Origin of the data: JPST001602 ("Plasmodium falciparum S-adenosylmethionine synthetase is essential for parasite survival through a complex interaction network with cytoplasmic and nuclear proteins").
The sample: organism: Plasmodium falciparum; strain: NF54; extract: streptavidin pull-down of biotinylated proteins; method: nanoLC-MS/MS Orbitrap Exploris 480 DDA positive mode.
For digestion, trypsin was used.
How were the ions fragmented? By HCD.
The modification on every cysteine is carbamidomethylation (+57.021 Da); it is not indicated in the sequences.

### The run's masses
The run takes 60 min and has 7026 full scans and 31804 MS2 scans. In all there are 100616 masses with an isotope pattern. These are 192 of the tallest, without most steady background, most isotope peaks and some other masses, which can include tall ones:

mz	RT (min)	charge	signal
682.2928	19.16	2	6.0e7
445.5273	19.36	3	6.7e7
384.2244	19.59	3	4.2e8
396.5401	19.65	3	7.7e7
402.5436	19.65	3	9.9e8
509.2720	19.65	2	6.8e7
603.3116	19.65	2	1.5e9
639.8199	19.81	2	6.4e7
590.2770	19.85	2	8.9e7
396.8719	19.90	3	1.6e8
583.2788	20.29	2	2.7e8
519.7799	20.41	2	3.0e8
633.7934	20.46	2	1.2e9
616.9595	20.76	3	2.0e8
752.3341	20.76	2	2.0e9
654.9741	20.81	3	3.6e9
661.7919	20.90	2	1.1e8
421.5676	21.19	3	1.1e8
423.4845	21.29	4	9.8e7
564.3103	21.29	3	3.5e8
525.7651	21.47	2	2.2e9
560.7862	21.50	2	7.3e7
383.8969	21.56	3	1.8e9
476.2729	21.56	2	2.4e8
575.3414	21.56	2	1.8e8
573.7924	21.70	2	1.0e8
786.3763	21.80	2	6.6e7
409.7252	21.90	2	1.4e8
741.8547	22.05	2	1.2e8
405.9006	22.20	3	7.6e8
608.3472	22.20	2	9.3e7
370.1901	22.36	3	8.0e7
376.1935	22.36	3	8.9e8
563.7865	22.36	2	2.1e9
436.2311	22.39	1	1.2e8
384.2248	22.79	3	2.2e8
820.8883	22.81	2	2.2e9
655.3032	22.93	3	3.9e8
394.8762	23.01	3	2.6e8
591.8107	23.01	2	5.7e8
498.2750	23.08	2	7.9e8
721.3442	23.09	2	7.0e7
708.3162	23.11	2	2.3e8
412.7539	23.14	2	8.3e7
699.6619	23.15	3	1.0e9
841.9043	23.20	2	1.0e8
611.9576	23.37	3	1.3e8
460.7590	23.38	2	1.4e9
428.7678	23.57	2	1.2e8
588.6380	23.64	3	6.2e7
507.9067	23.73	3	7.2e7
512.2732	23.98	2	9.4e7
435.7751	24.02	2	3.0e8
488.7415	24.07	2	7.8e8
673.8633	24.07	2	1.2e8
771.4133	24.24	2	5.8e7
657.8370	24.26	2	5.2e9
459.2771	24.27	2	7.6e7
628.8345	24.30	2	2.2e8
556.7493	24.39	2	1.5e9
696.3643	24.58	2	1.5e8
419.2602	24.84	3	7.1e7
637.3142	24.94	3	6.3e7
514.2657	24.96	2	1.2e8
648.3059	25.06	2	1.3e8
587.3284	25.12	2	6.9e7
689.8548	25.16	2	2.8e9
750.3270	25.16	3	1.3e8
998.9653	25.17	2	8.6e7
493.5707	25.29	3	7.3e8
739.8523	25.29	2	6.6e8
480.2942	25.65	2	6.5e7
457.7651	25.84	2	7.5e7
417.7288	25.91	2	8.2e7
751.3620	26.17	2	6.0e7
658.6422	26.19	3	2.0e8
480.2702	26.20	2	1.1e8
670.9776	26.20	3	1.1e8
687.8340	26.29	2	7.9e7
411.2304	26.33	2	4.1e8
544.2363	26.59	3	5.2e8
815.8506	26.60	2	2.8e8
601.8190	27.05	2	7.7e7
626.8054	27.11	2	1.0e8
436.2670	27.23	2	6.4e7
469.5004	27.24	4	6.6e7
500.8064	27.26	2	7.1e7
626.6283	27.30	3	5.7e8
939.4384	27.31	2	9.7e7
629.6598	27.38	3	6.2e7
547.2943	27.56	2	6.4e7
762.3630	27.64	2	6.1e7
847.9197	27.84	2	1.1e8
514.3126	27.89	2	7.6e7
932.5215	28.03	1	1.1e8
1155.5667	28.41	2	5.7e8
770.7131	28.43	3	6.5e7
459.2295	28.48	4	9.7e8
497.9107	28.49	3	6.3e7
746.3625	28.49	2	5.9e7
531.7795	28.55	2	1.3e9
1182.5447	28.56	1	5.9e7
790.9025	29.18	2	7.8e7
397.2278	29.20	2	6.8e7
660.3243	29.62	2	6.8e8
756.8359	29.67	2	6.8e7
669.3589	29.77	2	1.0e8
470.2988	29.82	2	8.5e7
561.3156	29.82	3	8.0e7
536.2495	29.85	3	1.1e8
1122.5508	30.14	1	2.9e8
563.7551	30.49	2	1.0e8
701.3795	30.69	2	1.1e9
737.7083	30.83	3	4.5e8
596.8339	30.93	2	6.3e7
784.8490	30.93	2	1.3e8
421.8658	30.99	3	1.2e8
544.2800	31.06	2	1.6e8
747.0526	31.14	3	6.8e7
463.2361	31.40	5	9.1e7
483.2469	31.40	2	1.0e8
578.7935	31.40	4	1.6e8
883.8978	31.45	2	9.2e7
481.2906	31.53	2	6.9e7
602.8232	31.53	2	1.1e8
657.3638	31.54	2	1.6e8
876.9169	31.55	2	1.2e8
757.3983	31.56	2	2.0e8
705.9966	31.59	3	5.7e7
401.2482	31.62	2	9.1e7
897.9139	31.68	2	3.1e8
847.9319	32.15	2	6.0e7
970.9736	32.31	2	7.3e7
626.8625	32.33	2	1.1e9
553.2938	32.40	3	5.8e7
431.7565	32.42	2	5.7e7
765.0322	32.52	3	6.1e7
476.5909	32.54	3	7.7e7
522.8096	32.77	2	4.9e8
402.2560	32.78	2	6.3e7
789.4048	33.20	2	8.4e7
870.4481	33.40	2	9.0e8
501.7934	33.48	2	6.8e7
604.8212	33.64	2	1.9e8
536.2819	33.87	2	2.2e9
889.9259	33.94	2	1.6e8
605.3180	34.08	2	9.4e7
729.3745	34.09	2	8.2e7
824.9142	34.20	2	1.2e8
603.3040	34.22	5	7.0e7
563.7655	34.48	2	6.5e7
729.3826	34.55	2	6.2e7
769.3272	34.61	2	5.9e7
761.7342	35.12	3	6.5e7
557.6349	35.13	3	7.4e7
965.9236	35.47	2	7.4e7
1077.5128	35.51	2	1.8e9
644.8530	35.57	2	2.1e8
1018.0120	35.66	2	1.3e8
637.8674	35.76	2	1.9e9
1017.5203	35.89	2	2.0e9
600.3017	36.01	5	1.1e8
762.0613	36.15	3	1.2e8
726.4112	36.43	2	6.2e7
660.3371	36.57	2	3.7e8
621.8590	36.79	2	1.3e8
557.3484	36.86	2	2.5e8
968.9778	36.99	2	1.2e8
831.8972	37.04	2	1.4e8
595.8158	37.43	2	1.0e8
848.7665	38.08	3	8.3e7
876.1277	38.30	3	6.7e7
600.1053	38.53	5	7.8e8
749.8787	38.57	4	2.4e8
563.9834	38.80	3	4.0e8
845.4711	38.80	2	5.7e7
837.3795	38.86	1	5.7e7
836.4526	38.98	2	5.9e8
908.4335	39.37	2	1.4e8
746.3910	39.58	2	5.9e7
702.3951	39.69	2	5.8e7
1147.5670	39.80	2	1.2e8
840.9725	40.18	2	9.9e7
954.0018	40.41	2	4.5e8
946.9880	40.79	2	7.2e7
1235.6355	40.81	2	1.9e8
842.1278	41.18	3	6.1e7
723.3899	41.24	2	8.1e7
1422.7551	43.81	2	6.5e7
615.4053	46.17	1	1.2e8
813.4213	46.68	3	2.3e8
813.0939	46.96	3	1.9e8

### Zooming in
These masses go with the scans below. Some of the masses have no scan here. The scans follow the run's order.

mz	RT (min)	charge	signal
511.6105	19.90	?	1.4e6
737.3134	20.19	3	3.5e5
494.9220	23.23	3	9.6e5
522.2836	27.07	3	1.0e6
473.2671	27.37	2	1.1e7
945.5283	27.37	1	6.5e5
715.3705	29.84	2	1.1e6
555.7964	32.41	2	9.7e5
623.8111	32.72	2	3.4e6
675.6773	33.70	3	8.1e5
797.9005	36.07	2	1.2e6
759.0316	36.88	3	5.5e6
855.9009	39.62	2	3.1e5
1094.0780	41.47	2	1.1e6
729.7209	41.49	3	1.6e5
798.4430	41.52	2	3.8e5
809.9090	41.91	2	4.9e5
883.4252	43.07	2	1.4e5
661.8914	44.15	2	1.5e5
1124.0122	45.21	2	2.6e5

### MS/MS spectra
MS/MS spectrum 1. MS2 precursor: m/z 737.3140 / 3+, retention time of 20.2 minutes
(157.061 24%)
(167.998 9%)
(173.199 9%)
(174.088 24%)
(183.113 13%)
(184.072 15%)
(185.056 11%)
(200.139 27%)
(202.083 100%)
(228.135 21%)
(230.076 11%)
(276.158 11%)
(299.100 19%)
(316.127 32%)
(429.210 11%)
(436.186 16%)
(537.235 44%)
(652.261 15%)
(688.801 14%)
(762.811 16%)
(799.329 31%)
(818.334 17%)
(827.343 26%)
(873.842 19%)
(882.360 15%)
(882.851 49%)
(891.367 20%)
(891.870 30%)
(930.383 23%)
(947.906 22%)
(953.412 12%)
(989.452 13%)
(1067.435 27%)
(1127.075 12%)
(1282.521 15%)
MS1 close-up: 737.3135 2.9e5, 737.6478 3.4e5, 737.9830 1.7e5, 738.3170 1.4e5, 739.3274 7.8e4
Labelled peaks: 174.088 is a2; 184.072 is b2-H2O; 185.056 is b2-NH3; 200.139 is internal NI-CO; 202.083 is b2; 228.135 is internal NI; 276.158 is y2; 299.100 is b3-NH3; 316.127 is b3; 429.210 is b4; 436.186 is y3; 537.235 is y4; 652.261 is y5; 762.811 is y12^2+; 799.329 is y6; 818.334 is y13-H2O^2+; 827.343 is y13^2+; 882.360 is y14-H2O^2+; 882.851 is y14-NH3^2+; 891.367 is y14^2+; 891.870 is y14^2+ iso1; 930.383 is y7; 947.906 is y15^2+; 1067.435 is y8; 1282.521 is y10
Hits:
#1 NSNIQENQTNHMFDTCEK | 0.99

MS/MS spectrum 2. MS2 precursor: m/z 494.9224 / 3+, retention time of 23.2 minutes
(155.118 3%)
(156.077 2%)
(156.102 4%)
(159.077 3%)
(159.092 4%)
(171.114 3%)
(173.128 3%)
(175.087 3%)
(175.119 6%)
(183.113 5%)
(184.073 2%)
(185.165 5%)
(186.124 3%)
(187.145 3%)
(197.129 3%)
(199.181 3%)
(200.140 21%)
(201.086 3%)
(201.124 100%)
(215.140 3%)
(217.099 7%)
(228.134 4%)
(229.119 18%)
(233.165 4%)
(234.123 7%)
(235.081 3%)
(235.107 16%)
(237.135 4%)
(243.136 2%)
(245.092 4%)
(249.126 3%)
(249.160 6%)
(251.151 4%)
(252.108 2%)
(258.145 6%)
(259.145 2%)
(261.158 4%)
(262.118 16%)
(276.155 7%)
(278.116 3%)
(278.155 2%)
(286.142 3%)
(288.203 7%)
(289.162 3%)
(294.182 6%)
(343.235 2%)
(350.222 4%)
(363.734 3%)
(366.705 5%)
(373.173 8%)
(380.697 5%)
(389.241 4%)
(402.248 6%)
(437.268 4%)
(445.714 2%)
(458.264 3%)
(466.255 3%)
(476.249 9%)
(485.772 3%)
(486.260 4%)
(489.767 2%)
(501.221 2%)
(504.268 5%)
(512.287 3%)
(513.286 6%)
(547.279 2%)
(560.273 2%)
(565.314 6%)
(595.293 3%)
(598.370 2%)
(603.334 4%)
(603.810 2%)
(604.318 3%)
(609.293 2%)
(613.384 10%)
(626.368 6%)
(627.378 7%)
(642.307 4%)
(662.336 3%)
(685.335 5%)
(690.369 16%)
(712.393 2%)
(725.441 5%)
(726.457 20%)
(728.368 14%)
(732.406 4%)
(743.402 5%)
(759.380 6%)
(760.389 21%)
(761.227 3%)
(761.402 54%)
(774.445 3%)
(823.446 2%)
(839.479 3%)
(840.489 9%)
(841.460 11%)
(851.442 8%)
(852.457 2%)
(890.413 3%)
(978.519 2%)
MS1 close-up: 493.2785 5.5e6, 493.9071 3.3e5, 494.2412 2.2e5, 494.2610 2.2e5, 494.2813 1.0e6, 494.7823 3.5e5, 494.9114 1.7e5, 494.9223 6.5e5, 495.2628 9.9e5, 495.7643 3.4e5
Labelled peaks: 175.119 is y1; 249.160 is a2; 259.145 is b2-H2O; 289.162 is y2; 402.248 is y3; 489.767 is y7^2+; 565.314 is y4; 595.293 is y9-NH3^2+; 603.810 is y9^2+; 642.307 is b5; 685.335 is y10^2+; 728.368 is y5; 841.460 is y6; 978.519 is y7
Hits:
#1 IYNNHLYYINR | 0.90

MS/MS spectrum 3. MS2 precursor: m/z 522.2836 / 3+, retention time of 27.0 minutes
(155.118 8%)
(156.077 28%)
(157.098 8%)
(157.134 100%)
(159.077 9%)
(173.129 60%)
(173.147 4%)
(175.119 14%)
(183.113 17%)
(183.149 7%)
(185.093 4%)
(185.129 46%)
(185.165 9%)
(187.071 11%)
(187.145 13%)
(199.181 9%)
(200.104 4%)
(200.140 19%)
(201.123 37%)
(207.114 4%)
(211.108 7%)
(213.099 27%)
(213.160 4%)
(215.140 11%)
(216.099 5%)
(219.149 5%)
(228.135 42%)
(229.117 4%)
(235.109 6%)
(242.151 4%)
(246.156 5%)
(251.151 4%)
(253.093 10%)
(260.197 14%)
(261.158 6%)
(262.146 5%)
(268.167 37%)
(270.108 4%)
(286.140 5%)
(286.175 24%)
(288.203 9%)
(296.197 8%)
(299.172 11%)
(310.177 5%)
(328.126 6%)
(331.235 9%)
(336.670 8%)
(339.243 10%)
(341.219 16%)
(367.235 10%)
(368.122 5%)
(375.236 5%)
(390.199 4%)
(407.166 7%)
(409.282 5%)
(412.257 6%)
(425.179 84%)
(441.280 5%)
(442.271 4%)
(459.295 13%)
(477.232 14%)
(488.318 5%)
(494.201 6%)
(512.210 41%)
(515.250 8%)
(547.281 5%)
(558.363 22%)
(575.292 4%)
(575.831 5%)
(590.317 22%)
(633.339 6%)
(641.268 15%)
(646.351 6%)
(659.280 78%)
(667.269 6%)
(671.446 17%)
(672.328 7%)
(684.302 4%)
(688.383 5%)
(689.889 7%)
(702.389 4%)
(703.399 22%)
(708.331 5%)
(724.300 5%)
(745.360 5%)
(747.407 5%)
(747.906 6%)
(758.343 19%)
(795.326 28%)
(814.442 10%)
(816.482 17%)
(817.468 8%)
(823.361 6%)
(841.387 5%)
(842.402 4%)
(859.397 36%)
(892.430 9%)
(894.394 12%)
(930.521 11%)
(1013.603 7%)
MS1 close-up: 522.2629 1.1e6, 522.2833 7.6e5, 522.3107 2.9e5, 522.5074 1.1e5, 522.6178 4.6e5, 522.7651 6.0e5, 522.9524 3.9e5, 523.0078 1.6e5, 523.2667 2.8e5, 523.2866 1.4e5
Labelled peaks: 159.077 is a2; 187.071 is b2; 260.197 is y2; 331.235 is y3; 441.280 is y8-NH3^2+; 442.271 is y4-NH3; 459.295 is y4; 558.363 is y5; 575.831 is y10^2+; 633.339 is y11^2+; 667.269 is b6; 671.446 is y6; 689.889 is y12^2+; 747.407 is y13^2+; 747.906 is y13^2+ iso1; 795.326 is b7; 894.394 is b8; 1013.603 is y9
Hits:
#1 ADIDHDQVLVQAIK | 0.90

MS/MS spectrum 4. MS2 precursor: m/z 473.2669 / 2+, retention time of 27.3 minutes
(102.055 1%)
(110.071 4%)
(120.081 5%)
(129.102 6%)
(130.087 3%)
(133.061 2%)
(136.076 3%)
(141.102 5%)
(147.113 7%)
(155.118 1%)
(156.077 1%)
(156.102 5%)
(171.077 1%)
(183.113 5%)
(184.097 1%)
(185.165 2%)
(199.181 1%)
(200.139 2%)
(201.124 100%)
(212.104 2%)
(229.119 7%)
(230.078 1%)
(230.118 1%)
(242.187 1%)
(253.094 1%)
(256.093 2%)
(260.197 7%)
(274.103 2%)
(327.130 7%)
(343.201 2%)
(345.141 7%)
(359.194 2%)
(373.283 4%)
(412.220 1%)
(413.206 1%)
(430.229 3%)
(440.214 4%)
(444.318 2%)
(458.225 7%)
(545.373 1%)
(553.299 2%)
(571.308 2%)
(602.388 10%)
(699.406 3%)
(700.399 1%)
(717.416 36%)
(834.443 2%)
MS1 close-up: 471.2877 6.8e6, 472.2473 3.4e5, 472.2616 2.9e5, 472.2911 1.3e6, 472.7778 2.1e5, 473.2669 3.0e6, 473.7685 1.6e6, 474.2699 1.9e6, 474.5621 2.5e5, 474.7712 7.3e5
Labelled peaks: 129.102 is y1-H2O; 130.087 is y1-NH3; 147.113 is y1; 201.124 is a2; 229.119 is b2; 242.187 is y2-H2O; 256.093 is internal DGT-H2O; 260.197 is y2; 274.103 is internal DGT; 345.141 is internal DGTA; 373.283 is y3; 444.318 is y4; 602.388 is y6; 699.406 is y7-H2O; 717.416 is y7
Hits:
#1 DIDGTALLK | 0.99

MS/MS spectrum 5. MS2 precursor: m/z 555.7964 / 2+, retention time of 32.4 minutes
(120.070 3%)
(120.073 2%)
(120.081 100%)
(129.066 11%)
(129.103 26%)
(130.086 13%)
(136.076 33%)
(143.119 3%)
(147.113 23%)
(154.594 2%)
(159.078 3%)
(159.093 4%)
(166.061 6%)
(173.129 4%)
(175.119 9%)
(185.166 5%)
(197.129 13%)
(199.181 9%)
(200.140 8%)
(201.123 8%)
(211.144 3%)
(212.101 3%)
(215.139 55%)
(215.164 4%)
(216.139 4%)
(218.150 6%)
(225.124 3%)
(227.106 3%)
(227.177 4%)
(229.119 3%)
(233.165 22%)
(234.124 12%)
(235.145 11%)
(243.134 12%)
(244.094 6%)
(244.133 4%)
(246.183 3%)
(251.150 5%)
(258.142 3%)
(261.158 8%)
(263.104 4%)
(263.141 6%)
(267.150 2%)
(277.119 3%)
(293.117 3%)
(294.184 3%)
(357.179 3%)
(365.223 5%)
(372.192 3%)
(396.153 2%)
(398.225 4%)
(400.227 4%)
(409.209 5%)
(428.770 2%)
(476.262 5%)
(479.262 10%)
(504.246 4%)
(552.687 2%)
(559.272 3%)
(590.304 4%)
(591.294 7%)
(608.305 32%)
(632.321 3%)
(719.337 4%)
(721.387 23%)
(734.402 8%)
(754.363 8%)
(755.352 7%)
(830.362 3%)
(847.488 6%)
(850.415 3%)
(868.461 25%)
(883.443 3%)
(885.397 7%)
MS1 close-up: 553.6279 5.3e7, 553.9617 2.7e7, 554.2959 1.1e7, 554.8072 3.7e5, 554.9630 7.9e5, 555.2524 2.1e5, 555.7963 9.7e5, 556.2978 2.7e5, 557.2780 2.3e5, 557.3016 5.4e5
Labelled peaks: 120.081 is Imm-F; 129.103 is y1-H2O; 130.086 is y1-NH3; 147.113 is y1; 200.140 is y2-H2O; 201.123 is y2-NH3; 215.139 is a2; 218.150 is y2; 225.124 is b2-H2O; 233.165 is internal IF-CO; 243.134 is b2; 244.094 is internal EN; 261.158 is internal IF; 357.179 is internal IEN; 365.223 is y3; 372.192 is b3-H2O; 479.262 is y4; 504.246 is internal FIEN; 608.305 is y5; 721.387 is y6; 868.461 is y7
Hits:
#1 EIFIENFAK | 0.99

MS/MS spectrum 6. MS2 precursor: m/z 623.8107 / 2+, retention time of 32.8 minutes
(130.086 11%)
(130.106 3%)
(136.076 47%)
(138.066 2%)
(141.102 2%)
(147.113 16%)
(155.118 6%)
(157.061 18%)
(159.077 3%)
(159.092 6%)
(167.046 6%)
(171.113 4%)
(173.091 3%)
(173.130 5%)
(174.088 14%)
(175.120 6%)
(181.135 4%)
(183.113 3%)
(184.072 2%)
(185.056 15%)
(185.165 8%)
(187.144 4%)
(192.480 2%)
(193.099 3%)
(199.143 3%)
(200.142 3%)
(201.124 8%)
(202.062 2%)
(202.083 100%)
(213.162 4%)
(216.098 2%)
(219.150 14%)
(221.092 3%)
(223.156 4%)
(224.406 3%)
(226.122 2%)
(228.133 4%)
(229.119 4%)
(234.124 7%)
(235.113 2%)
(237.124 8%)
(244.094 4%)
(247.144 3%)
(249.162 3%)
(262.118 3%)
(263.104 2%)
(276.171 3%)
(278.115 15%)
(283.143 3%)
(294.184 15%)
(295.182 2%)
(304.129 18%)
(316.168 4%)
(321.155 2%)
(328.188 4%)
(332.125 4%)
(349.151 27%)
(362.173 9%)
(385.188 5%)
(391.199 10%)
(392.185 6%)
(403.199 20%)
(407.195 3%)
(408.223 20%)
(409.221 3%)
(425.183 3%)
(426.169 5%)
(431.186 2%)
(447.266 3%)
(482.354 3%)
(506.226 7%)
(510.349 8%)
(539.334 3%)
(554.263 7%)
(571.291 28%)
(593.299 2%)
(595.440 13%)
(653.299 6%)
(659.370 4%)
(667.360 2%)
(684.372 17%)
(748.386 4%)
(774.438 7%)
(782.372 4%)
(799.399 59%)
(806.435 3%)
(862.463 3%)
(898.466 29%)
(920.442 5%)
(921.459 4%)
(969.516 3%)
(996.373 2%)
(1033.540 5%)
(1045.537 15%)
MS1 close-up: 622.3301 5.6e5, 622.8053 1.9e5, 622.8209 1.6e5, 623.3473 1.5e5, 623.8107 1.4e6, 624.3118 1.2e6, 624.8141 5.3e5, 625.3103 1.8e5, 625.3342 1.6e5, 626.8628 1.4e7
Labelled peaks: 130.086 is y1-NH3; 136.076 is Imm-Y; 147.113 is y1; 174.088 is a2; 184.072 is b2-H2O; 185.056 is b2-NH3; 201.124 is internal DI-CO; 202.083 is b2; 219.150 is internal FV-CO; 229.119 is internal DI; 234.124 is internal NF-CO; 247.144 is internal FV; 262.118 is internal NF; 276.171 is y2-H2O; 278.115 is internal YN; 294.184 is y2; 321.155 is a3; 328.188 is internal VDI; 332.125 is b3-NH3; 349.151 is b3; 362.173 is internal FVD; 391.199 is y3-NH3; 392.185 is internal DIY; 408.223 is y3; 425.183 is internal YNF; 506.226 is internal DIYN; 554.263 is y4-NH3; 571.291 is y4; 684.372 is y5; 782.372 is y6-NH3; 799.399 is y6; 898.466 is y7; 1045.537 is y8
Hits:
#1 SNFVDIYNFK | 0.99

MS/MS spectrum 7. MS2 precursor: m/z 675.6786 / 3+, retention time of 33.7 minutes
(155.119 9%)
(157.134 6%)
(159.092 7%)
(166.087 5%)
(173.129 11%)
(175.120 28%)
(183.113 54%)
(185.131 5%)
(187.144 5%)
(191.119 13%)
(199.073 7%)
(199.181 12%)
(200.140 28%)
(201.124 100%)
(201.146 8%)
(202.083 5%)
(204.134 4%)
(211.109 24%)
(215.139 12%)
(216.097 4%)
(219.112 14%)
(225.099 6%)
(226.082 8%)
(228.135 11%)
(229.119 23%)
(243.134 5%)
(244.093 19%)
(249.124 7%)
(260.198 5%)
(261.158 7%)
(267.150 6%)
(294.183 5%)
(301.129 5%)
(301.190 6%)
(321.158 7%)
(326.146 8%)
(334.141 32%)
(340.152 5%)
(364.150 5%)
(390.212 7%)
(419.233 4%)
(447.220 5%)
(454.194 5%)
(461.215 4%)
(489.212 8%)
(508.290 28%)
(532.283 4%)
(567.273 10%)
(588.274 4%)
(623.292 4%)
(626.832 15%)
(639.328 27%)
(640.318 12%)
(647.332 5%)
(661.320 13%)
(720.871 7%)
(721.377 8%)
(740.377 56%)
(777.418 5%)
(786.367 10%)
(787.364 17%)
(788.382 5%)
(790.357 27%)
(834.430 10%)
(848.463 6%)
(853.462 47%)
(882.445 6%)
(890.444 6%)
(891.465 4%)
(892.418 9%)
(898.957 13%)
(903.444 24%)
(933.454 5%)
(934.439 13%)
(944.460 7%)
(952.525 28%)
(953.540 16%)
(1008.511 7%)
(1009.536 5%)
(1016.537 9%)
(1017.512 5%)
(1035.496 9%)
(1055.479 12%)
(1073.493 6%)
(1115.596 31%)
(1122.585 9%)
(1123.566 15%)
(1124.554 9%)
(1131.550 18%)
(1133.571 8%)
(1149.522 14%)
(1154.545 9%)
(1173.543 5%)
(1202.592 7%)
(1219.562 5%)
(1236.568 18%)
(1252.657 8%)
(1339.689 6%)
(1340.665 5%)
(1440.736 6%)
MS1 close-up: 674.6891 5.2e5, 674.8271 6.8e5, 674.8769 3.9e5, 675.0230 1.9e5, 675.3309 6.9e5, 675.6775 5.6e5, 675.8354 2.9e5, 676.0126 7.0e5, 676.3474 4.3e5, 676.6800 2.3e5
Labelled peaks: 175.120 is y1; 187.144 is internal IT-CO; 200.140 is internal NI-CO; 201.124 is a2; 211.109 is b2-H2O; 215.139 is internal IT; 216.097 is internal EN-CO; 225.099 is internal SH; 226.082 is internal EN-H2O; 228.135 is internal NI; 229.119 is b2; 244.093 is internal EN; 301.129 is internal HY; 321.158 is y2-NH3; 326.146 is internal TSH; 340.152 is b3-H2O; 454.194 is b4-H2O; 489.212 is internal TSHY; 508.290 is y4; 626.832 is y10^2+; 639.328 is y5; 720.871 is y12^2+; 721.377 is y12^2+ iso1; 740.377 is y6; 777.418 is y13^2+; 834.430 is y14^2+; 853.462 is y7; 890.444 is y15-NH3^2+; 892.418 is b8-H2O; 898.957 is y15^2+; 952.525 is y8; 1055.479 is b9-H2O; 1073.493 is b9; 1115.596 is y9; 1154.545 is b10-H2O; 1252.657 is y10; 1339.689 is y11; 1440.736 is y12
Hits:
#1 EVENITSHYVITMGLYR | 0.99
Likely interfering peptide: FADLLEEEIDR, 2+, precursor 675.33. Ions: 219.112 is b2; 334.141 is b3; 661.320 is y5; 790.357 is y6; 903.444 is y7; 1131.550 is y9; 1202.592 is y10

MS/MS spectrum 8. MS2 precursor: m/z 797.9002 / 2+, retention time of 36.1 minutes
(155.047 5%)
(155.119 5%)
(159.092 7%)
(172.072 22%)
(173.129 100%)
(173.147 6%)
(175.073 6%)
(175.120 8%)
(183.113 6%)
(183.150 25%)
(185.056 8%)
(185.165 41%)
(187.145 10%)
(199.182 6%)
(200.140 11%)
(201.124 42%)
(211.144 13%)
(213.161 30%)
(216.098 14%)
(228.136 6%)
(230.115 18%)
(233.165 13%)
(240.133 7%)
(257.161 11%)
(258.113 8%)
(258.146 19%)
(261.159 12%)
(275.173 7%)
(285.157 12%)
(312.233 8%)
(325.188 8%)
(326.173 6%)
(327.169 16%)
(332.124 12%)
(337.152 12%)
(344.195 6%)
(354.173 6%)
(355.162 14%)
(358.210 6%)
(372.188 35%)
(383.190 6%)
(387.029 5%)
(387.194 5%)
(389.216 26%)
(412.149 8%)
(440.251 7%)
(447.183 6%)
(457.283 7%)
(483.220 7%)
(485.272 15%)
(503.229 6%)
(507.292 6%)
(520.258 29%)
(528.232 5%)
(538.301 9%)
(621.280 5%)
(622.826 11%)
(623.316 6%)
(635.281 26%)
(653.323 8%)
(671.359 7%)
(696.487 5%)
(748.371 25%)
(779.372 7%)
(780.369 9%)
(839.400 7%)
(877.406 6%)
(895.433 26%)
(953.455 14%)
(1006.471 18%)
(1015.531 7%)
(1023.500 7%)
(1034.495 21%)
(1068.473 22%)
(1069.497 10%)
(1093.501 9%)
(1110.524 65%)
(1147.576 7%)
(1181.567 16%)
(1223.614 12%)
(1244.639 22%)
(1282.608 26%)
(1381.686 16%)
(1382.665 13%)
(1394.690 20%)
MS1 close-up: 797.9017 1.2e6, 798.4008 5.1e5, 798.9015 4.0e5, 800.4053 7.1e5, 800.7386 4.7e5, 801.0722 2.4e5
Labelled peaks: 172.072 is internal GN; 173.129 is a2; 183.113 is b2-H2O; 200.140 is internal NI-CO; 201.124 is b2; 216.098 is internal SQ; 228.136 is internal NI; 233.165 is internal FL-CO; 240.133 is b3-H2O; 257.161 is y2-H2O; 258.146 is b3; 261.159 is internal FL; 275.173 is y2; 285.157 is internal IGN; 344.195 is a4; 354.173 is b4-H2O; 355.162 is b4-NH3; 372.188 is b4; 389.216 is y3; 457.283 is a5; 485.272 is b5; 503.229 is y4-NH3; 520.258 is y4; 635.281 is y5; 748.371 is y6; 895.433 is y7; 1006.471 is y8-NH3; 1023.500 is y8; 1093.501 is y9-NH3; 1110.524 is y9; 1223.614 is y10; 1394.690 is y12
Hits:
#1 SIGNISQFLDMNQK | 0.99
Likely interfering peptide: VIVTIDNWDIYSR, 2+, precursor 797.42. Ions: 175.120 is y1; 213.161 is b2; 538.301 is y4; 953.455 is y7; 1068.473 is y8; 1181.567 is y9; 1282.608 is y10; 1381.686 is y11

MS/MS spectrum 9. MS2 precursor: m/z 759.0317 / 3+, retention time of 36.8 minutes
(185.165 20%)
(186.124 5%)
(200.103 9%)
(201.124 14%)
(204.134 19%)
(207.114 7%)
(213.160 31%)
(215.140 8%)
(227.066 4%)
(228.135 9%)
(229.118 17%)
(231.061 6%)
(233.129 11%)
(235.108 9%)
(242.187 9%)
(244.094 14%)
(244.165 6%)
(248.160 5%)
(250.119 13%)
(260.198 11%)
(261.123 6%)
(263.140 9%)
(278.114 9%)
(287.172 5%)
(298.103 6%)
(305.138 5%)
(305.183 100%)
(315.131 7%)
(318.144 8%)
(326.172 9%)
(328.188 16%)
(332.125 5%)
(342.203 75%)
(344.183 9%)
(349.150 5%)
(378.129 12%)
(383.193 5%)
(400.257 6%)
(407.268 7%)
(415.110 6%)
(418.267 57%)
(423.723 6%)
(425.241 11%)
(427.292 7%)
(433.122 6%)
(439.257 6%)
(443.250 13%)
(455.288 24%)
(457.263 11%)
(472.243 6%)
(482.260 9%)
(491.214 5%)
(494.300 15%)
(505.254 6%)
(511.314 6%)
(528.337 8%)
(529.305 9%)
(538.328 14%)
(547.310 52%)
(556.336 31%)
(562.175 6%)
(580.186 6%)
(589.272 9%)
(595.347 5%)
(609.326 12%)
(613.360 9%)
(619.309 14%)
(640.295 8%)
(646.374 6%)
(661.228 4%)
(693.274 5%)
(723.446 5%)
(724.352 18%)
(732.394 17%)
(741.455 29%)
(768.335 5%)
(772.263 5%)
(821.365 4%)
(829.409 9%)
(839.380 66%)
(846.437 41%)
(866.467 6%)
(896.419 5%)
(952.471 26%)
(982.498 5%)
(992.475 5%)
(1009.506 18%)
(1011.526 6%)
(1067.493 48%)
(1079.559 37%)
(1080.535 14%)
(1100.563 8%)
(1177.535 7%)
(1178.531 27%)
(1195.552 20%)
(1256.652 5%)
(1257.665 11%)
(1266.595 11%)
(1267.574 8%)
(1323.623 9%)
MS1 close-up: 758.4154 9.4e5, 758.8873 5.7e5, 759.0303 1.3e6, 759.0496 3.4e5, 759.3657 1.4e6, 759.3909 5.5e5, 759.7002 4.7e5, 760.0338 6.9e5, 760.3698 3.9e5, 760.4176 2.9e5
Labelled peaks: 204.134 is y3^2+; 242.187 is b2; 260.198 is y2; 315.131 is internal AQD; 349.150 is internal NYA; 378.129 is internal DDF; 407.268 is y3; 423.723 is b7^2+; 433.122 is internal DDDS; 472.243 is b4; 491.214 is internal DDFL; 494.300 is y4; 505.254 is b8^2+; 589.272 is y10-H2O^2+; 609.326 is y5; 619.309 is b5; 640.295 is y16^3+; 724.352 is y6; 732.394 is b6; 821.365 is y7-H2O; 829.409 is b7-NH3; 839.380 is y7; 846.437 is b7; 952.471 is y8; 992.475 is b8-NH3; 1009.506 is b8; 1067.493 is y9; 1080.535 is b9; 1177.535 is y10-H2O; 1178.531 is y10-NH3; 1195.552 is y10; 1266.595 is y11; 1323.623 is b11
Hits:
#1 LKDDFLNYAQDIDDDSFIK | 0.99

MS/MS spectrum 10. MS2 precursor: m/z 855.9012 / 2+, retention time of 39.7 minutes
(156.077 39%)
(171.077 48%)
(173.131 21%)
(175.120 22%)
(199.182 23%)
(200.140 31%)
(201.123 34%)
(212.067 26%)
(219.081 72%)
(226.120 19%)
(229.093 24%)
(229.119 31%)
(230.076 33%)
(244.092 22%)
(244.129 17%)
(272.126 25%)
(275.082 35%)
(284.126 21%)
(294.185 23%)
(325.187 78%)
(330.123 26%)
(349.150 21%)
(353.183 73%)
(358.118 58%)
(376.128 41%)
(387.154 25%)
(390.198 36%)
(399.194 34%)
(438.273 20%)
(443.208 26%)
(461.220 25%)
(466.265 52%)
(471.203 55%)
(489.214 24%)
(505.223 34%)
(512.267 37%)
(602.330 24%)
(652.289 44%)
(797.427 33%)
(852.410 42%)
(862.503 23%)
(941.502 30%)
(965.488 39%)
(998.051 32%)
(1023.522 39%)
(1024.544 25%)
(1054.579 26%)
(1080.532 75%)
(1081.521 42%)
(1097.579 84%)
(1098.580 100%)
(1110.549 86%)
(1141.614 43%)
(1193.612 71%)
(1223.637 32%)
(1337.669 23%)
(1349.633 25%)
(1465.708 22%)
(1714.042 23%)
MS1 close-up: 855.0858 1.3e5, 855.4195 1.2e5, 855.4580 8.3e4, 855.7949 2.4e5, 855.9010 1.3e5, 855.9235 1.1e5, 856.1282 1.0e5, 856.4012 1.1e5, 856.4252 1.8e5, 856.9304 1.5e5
Labelled peaks: 219.081 is a2; 390.198 is y3; 505.223 is y4; 652.289 is y5; 852.410 is y7; 965.488 is y8; 1080.532 is y9; 1193.612 is y10
Hits:
#1 DMN[+0.9840]GVIDLSLFDNEK | 0.90

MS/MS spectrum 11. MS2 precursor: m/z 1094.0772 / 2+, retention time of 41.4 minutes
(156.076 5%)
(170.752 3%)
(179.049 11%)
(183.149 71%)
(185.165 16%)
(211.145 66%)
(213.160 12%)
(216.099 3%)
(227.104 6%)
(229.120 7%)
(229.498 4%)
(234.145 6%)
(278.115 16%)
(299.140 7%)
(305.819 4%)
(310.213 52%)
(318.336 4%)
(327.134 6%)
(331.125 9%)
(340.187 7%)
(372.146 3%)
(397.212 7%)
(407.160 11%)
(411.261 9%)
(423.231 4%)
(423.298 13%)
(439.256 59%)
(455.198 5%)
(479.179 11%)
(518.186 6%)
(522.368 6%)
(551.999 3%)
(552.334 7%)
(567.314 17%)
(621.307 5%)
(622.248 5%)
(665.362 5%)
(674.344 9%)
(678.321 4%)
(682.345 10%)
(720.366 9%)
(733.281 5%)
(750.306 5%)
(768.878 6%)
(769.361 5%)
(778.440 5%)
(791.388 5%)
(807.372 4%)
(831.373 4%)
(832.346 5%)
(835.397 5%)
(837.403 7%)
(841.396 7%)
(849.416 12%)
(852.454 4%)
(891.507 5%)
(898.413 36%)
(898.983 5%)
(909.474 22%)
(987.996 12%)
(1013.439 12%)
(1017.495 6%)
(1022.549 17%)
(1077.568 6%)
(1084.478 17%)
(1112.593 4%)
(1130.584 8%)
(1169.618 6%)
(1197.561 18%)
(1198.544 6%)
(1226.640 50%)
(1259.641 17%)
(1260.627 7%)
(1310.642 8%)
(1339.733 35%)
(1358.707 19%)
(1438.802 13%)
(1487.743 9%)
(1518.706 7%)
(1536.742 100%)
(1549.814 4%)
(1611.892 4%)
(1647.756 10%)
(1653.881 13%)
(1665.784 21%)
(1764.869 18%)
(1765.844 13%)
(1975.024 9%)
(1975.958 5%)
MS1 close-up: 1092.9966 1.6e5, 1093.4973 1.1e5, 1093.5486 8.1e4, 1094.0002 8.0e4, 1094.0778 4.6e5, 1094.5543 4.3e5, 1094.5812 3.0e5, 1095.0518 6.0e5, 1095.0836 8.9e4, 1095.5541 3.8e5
Labelled peaks: 179.049 is y1; 185.165 is a2; 213.160 is b2; 278.115 is y2; 310.213 is b3; 340.187 is internal PEI; 407.160 is y3; 423.298 is b4; 439.256 is internal PIVE; 522.368 is b5; 768.878 is y14^2+; 841.396 is y7; 898.413 is y8; 987.996 is y18^2+; 1013.439 is y9; 1084.478 is y10; 1197.561 is y11; 1310.642 is y12; 1536.742 is y14; 1647.756 is y15-H2O; 1665.784 is y15; 1764.869 is y16
Hits:
#1 LVPIVEPEILADGPHSIEVC | 0.99

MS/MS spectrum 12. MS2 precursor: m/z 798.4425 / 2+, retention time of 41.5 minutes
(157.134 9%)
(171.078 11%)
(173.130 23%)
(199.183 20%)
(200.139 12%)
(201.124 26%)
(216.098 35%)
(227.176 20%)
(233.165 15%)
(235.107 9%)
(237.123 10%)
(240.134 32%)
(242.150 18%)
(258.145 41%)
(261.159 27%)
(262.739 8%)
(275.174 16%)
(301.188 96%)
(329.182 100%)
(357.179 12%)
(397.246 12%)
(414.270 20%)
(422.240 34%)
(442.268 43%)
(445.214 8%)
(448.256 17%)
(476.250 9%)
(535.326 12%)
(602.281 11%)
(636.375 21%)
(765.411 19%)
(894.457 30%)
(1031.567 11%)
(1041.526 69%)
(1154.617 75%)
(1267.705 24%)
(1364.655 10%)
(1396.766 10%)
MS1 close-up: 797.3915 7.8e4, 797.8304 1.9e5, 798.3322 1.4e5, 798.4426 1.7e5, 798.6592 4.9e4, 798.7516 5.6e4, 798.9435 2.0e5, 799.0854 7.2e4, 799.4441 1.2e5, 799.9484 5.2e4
Labelled peaks: 173.130 is a2; 199.183 is internal IL-CO; 201.124 is b2; 216.098 is internal SGA; 227.176 is internal IL; 233.165 is internal LF-CO; 240.134 is b3-H2O; 242.150 is internal GAI; 258.145 is b3; 261.159 is internal LF; 275.174 is y2; 301.188 is a4; 329.182 is b4; 414.270 is a5; 422.240 is y3; 442.268 is b5; 535.326 is y4; 636.375 is y5; 765.411 is y6; 894.457 is y7; 1041.526 is y8; 1154.617 is y9; 1267.705 is y10
Hits:
#1 ISGAILFEETLFQK | 0.99

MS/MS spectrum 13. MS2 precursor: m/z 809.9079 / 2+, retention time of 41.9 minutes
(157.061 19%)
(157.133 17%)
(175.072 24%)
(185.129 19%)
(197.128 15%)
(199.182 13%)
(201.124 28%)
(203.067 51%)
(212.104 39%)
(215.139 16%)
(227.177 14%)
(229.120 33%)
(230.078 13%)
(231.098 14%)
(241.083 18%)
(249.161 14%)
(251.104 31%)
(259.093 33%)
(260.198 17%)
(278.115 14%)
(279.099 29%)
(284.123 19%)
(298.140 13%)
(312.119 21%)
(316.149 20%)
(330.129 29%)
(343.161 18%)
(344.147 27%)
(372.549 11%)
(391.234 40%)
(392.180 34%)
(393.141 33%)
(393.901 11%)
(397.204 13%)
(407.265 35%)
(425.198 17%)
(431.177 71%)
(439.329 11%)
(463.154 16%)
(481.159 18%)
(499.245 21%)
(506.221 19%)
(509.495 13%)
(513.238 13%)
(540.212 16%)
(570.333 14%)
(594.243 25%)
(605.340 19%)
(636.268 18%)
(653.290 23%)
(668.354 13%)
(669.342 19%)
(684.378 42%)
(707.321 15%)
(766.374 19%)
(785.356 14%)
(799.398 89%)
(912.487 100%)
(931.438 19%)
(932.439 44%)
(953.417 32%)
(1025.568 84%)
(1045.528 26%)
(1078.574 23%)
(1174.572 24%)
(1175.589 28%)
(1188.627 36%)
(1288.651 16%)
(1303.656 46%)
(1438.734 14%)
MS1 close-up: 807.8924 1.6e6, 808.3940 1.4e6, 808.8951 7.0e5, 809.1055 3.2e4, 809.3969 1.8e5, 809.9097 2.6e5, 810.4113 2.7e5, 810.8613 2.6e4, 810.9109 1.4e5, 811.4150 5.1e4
Labelled peaks: 175.072 is a2; 203.067 is b2; 260.198 is y2; 298.140 is b3-H2O; 316.149 is b3; 343.161 is internal IDN; 344.147 is internal DID; 392.180 is internal IDY; 393.141 is internal DNY; 407.265 is y3; 431.177 is b4; 506.221 is internal IDNY; 540.212 is internal DNYF; 570.333 is y4; 594.243 is b5; 684.378 is y5; 707.321 is b6; 766.374 is y12^2+; 799.398 is y6; 912.487 is y7; 1025.568 is y8; 1188.627 is y9; 1303.656 is y10
Hits:
#1 SDIDYLIDNYFIK | 0.99

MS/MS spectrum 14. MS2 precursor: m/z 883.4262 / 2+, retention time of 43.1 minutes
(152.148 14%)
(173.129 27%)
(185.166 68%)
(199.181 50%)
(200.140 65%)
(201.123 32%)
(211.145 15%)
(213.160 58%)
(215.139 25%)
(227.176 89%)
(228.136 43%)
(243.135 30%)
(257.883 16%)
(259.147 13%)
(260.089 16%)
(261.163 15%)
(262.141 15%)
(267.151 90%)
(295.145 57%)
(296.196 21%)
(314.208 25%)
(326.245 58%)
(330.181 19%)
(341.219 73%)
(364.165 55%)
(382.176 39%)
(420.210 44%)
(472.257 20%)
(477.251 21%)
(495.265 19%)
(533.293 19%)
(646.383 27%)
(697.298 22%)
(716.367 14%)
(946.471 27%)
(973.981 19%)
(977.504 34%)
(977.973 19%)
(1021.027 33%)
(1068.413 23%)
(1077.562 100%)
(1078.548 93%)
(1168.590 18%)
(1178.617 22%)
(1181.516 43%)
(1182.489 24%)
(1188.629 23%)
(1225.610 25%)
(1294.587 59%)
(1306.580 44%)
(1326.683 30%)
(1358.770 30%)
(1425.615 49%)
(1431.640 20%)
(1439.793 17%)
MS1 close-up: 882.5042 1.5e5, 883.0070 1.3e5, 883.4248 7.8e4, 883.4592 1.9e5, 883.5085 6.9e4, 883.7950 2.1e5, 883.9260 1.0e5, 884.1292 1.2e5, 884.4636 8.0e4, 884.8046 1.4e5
Labelled peaks: 200.140 is a2; 228.136 is b2; 262.141 is y2; 341.219 is b3; 472.257 is b4; 1068.413 is y10; 1181.516 is y11; 1294.587 is y12; 1425.615 is y13
Hits:
#1 NLLMIIDMASEASDDK | 0.90

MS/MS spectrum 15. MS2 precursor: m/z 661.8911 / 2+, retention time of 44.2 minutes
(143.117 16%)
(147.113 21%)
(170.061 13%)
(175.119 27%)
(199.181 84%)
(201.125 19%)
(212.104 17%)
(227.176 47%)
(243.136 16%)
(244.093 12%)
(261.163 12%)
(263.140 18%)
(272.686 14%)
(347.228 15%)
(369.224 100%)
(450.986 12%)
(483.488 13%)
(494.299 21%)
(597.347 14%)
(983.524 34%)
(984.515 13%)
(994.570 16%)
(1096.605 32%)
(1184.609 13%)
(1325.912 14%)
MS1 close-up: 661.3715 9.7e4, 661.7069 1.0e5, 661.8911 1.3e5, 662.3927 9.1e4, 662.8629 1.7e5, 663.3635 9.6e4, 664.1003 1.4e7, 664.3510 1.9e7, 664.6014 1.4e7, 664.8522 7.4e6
Labelled peaks: 147.113 is y1; 199.181 is a2; 201.125 is internal LS; 227.176 is b2; 347.228 is y3; 494.299 is y4; 983.524 is y8; 1096.605 is y9
Hits:
#1 ILINDFLFLSK | 0.90

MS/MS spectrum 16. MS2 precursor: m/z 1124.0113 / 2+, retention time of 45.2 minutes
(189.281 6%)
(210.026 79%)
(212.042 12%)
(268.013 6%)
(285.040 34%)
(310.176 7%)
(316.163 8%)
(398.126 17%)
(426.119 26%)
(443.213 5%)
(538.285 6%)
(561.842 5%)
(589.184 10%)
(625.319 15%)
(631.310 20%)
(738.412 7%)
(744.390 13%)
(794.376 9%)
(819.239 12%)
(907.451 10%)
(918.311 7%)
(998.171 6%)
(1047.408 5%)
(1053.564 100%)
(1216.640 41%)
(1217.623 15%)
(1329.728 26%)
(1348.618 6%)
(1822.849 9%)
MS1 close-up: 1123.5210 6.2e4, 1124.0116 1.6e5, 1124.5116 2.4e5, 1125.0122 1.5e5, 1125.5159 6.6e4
Labelled peaks: none made
Hits: unassigned

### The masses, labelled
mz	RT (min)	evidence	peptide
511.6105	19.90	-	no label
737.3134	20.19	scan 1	NSNIQENQTNHMFDTCEK
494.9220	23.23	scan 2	IYNNHLYYINR
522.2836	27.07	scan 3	ADIDHDQVLVQAIK
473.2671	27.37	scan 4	DIDGTALLK
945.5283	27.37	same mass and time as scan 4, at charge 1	DIDGTALLK
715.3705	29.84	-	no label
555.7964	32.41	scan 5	EIFIENFAK
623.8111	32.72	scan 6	SNFVDIYNFK
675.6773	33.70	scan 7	EVENITSHYVITMGLYR
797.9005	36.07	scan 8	SIGNISQFLDMNQK
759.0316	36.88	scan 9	LKDDFLNYAQDIDDDSFIK
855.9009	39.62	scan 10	DMN[+0.9840]GVIDLSLFDNEK
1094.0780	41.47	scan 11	LVPIVEPEILADGPHSIEVC
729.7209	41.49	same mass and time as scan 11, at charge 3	LVPIVEPEILADGPHSIEVC
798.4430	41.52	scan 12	ISGAILFEETLFQK
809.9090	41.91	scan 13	SDIDYLIDNYFIK
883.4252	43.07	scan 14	NLLMIIDMASEASDDK
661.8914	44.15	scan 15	ILINDFLFLSK
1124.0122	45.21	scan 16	no label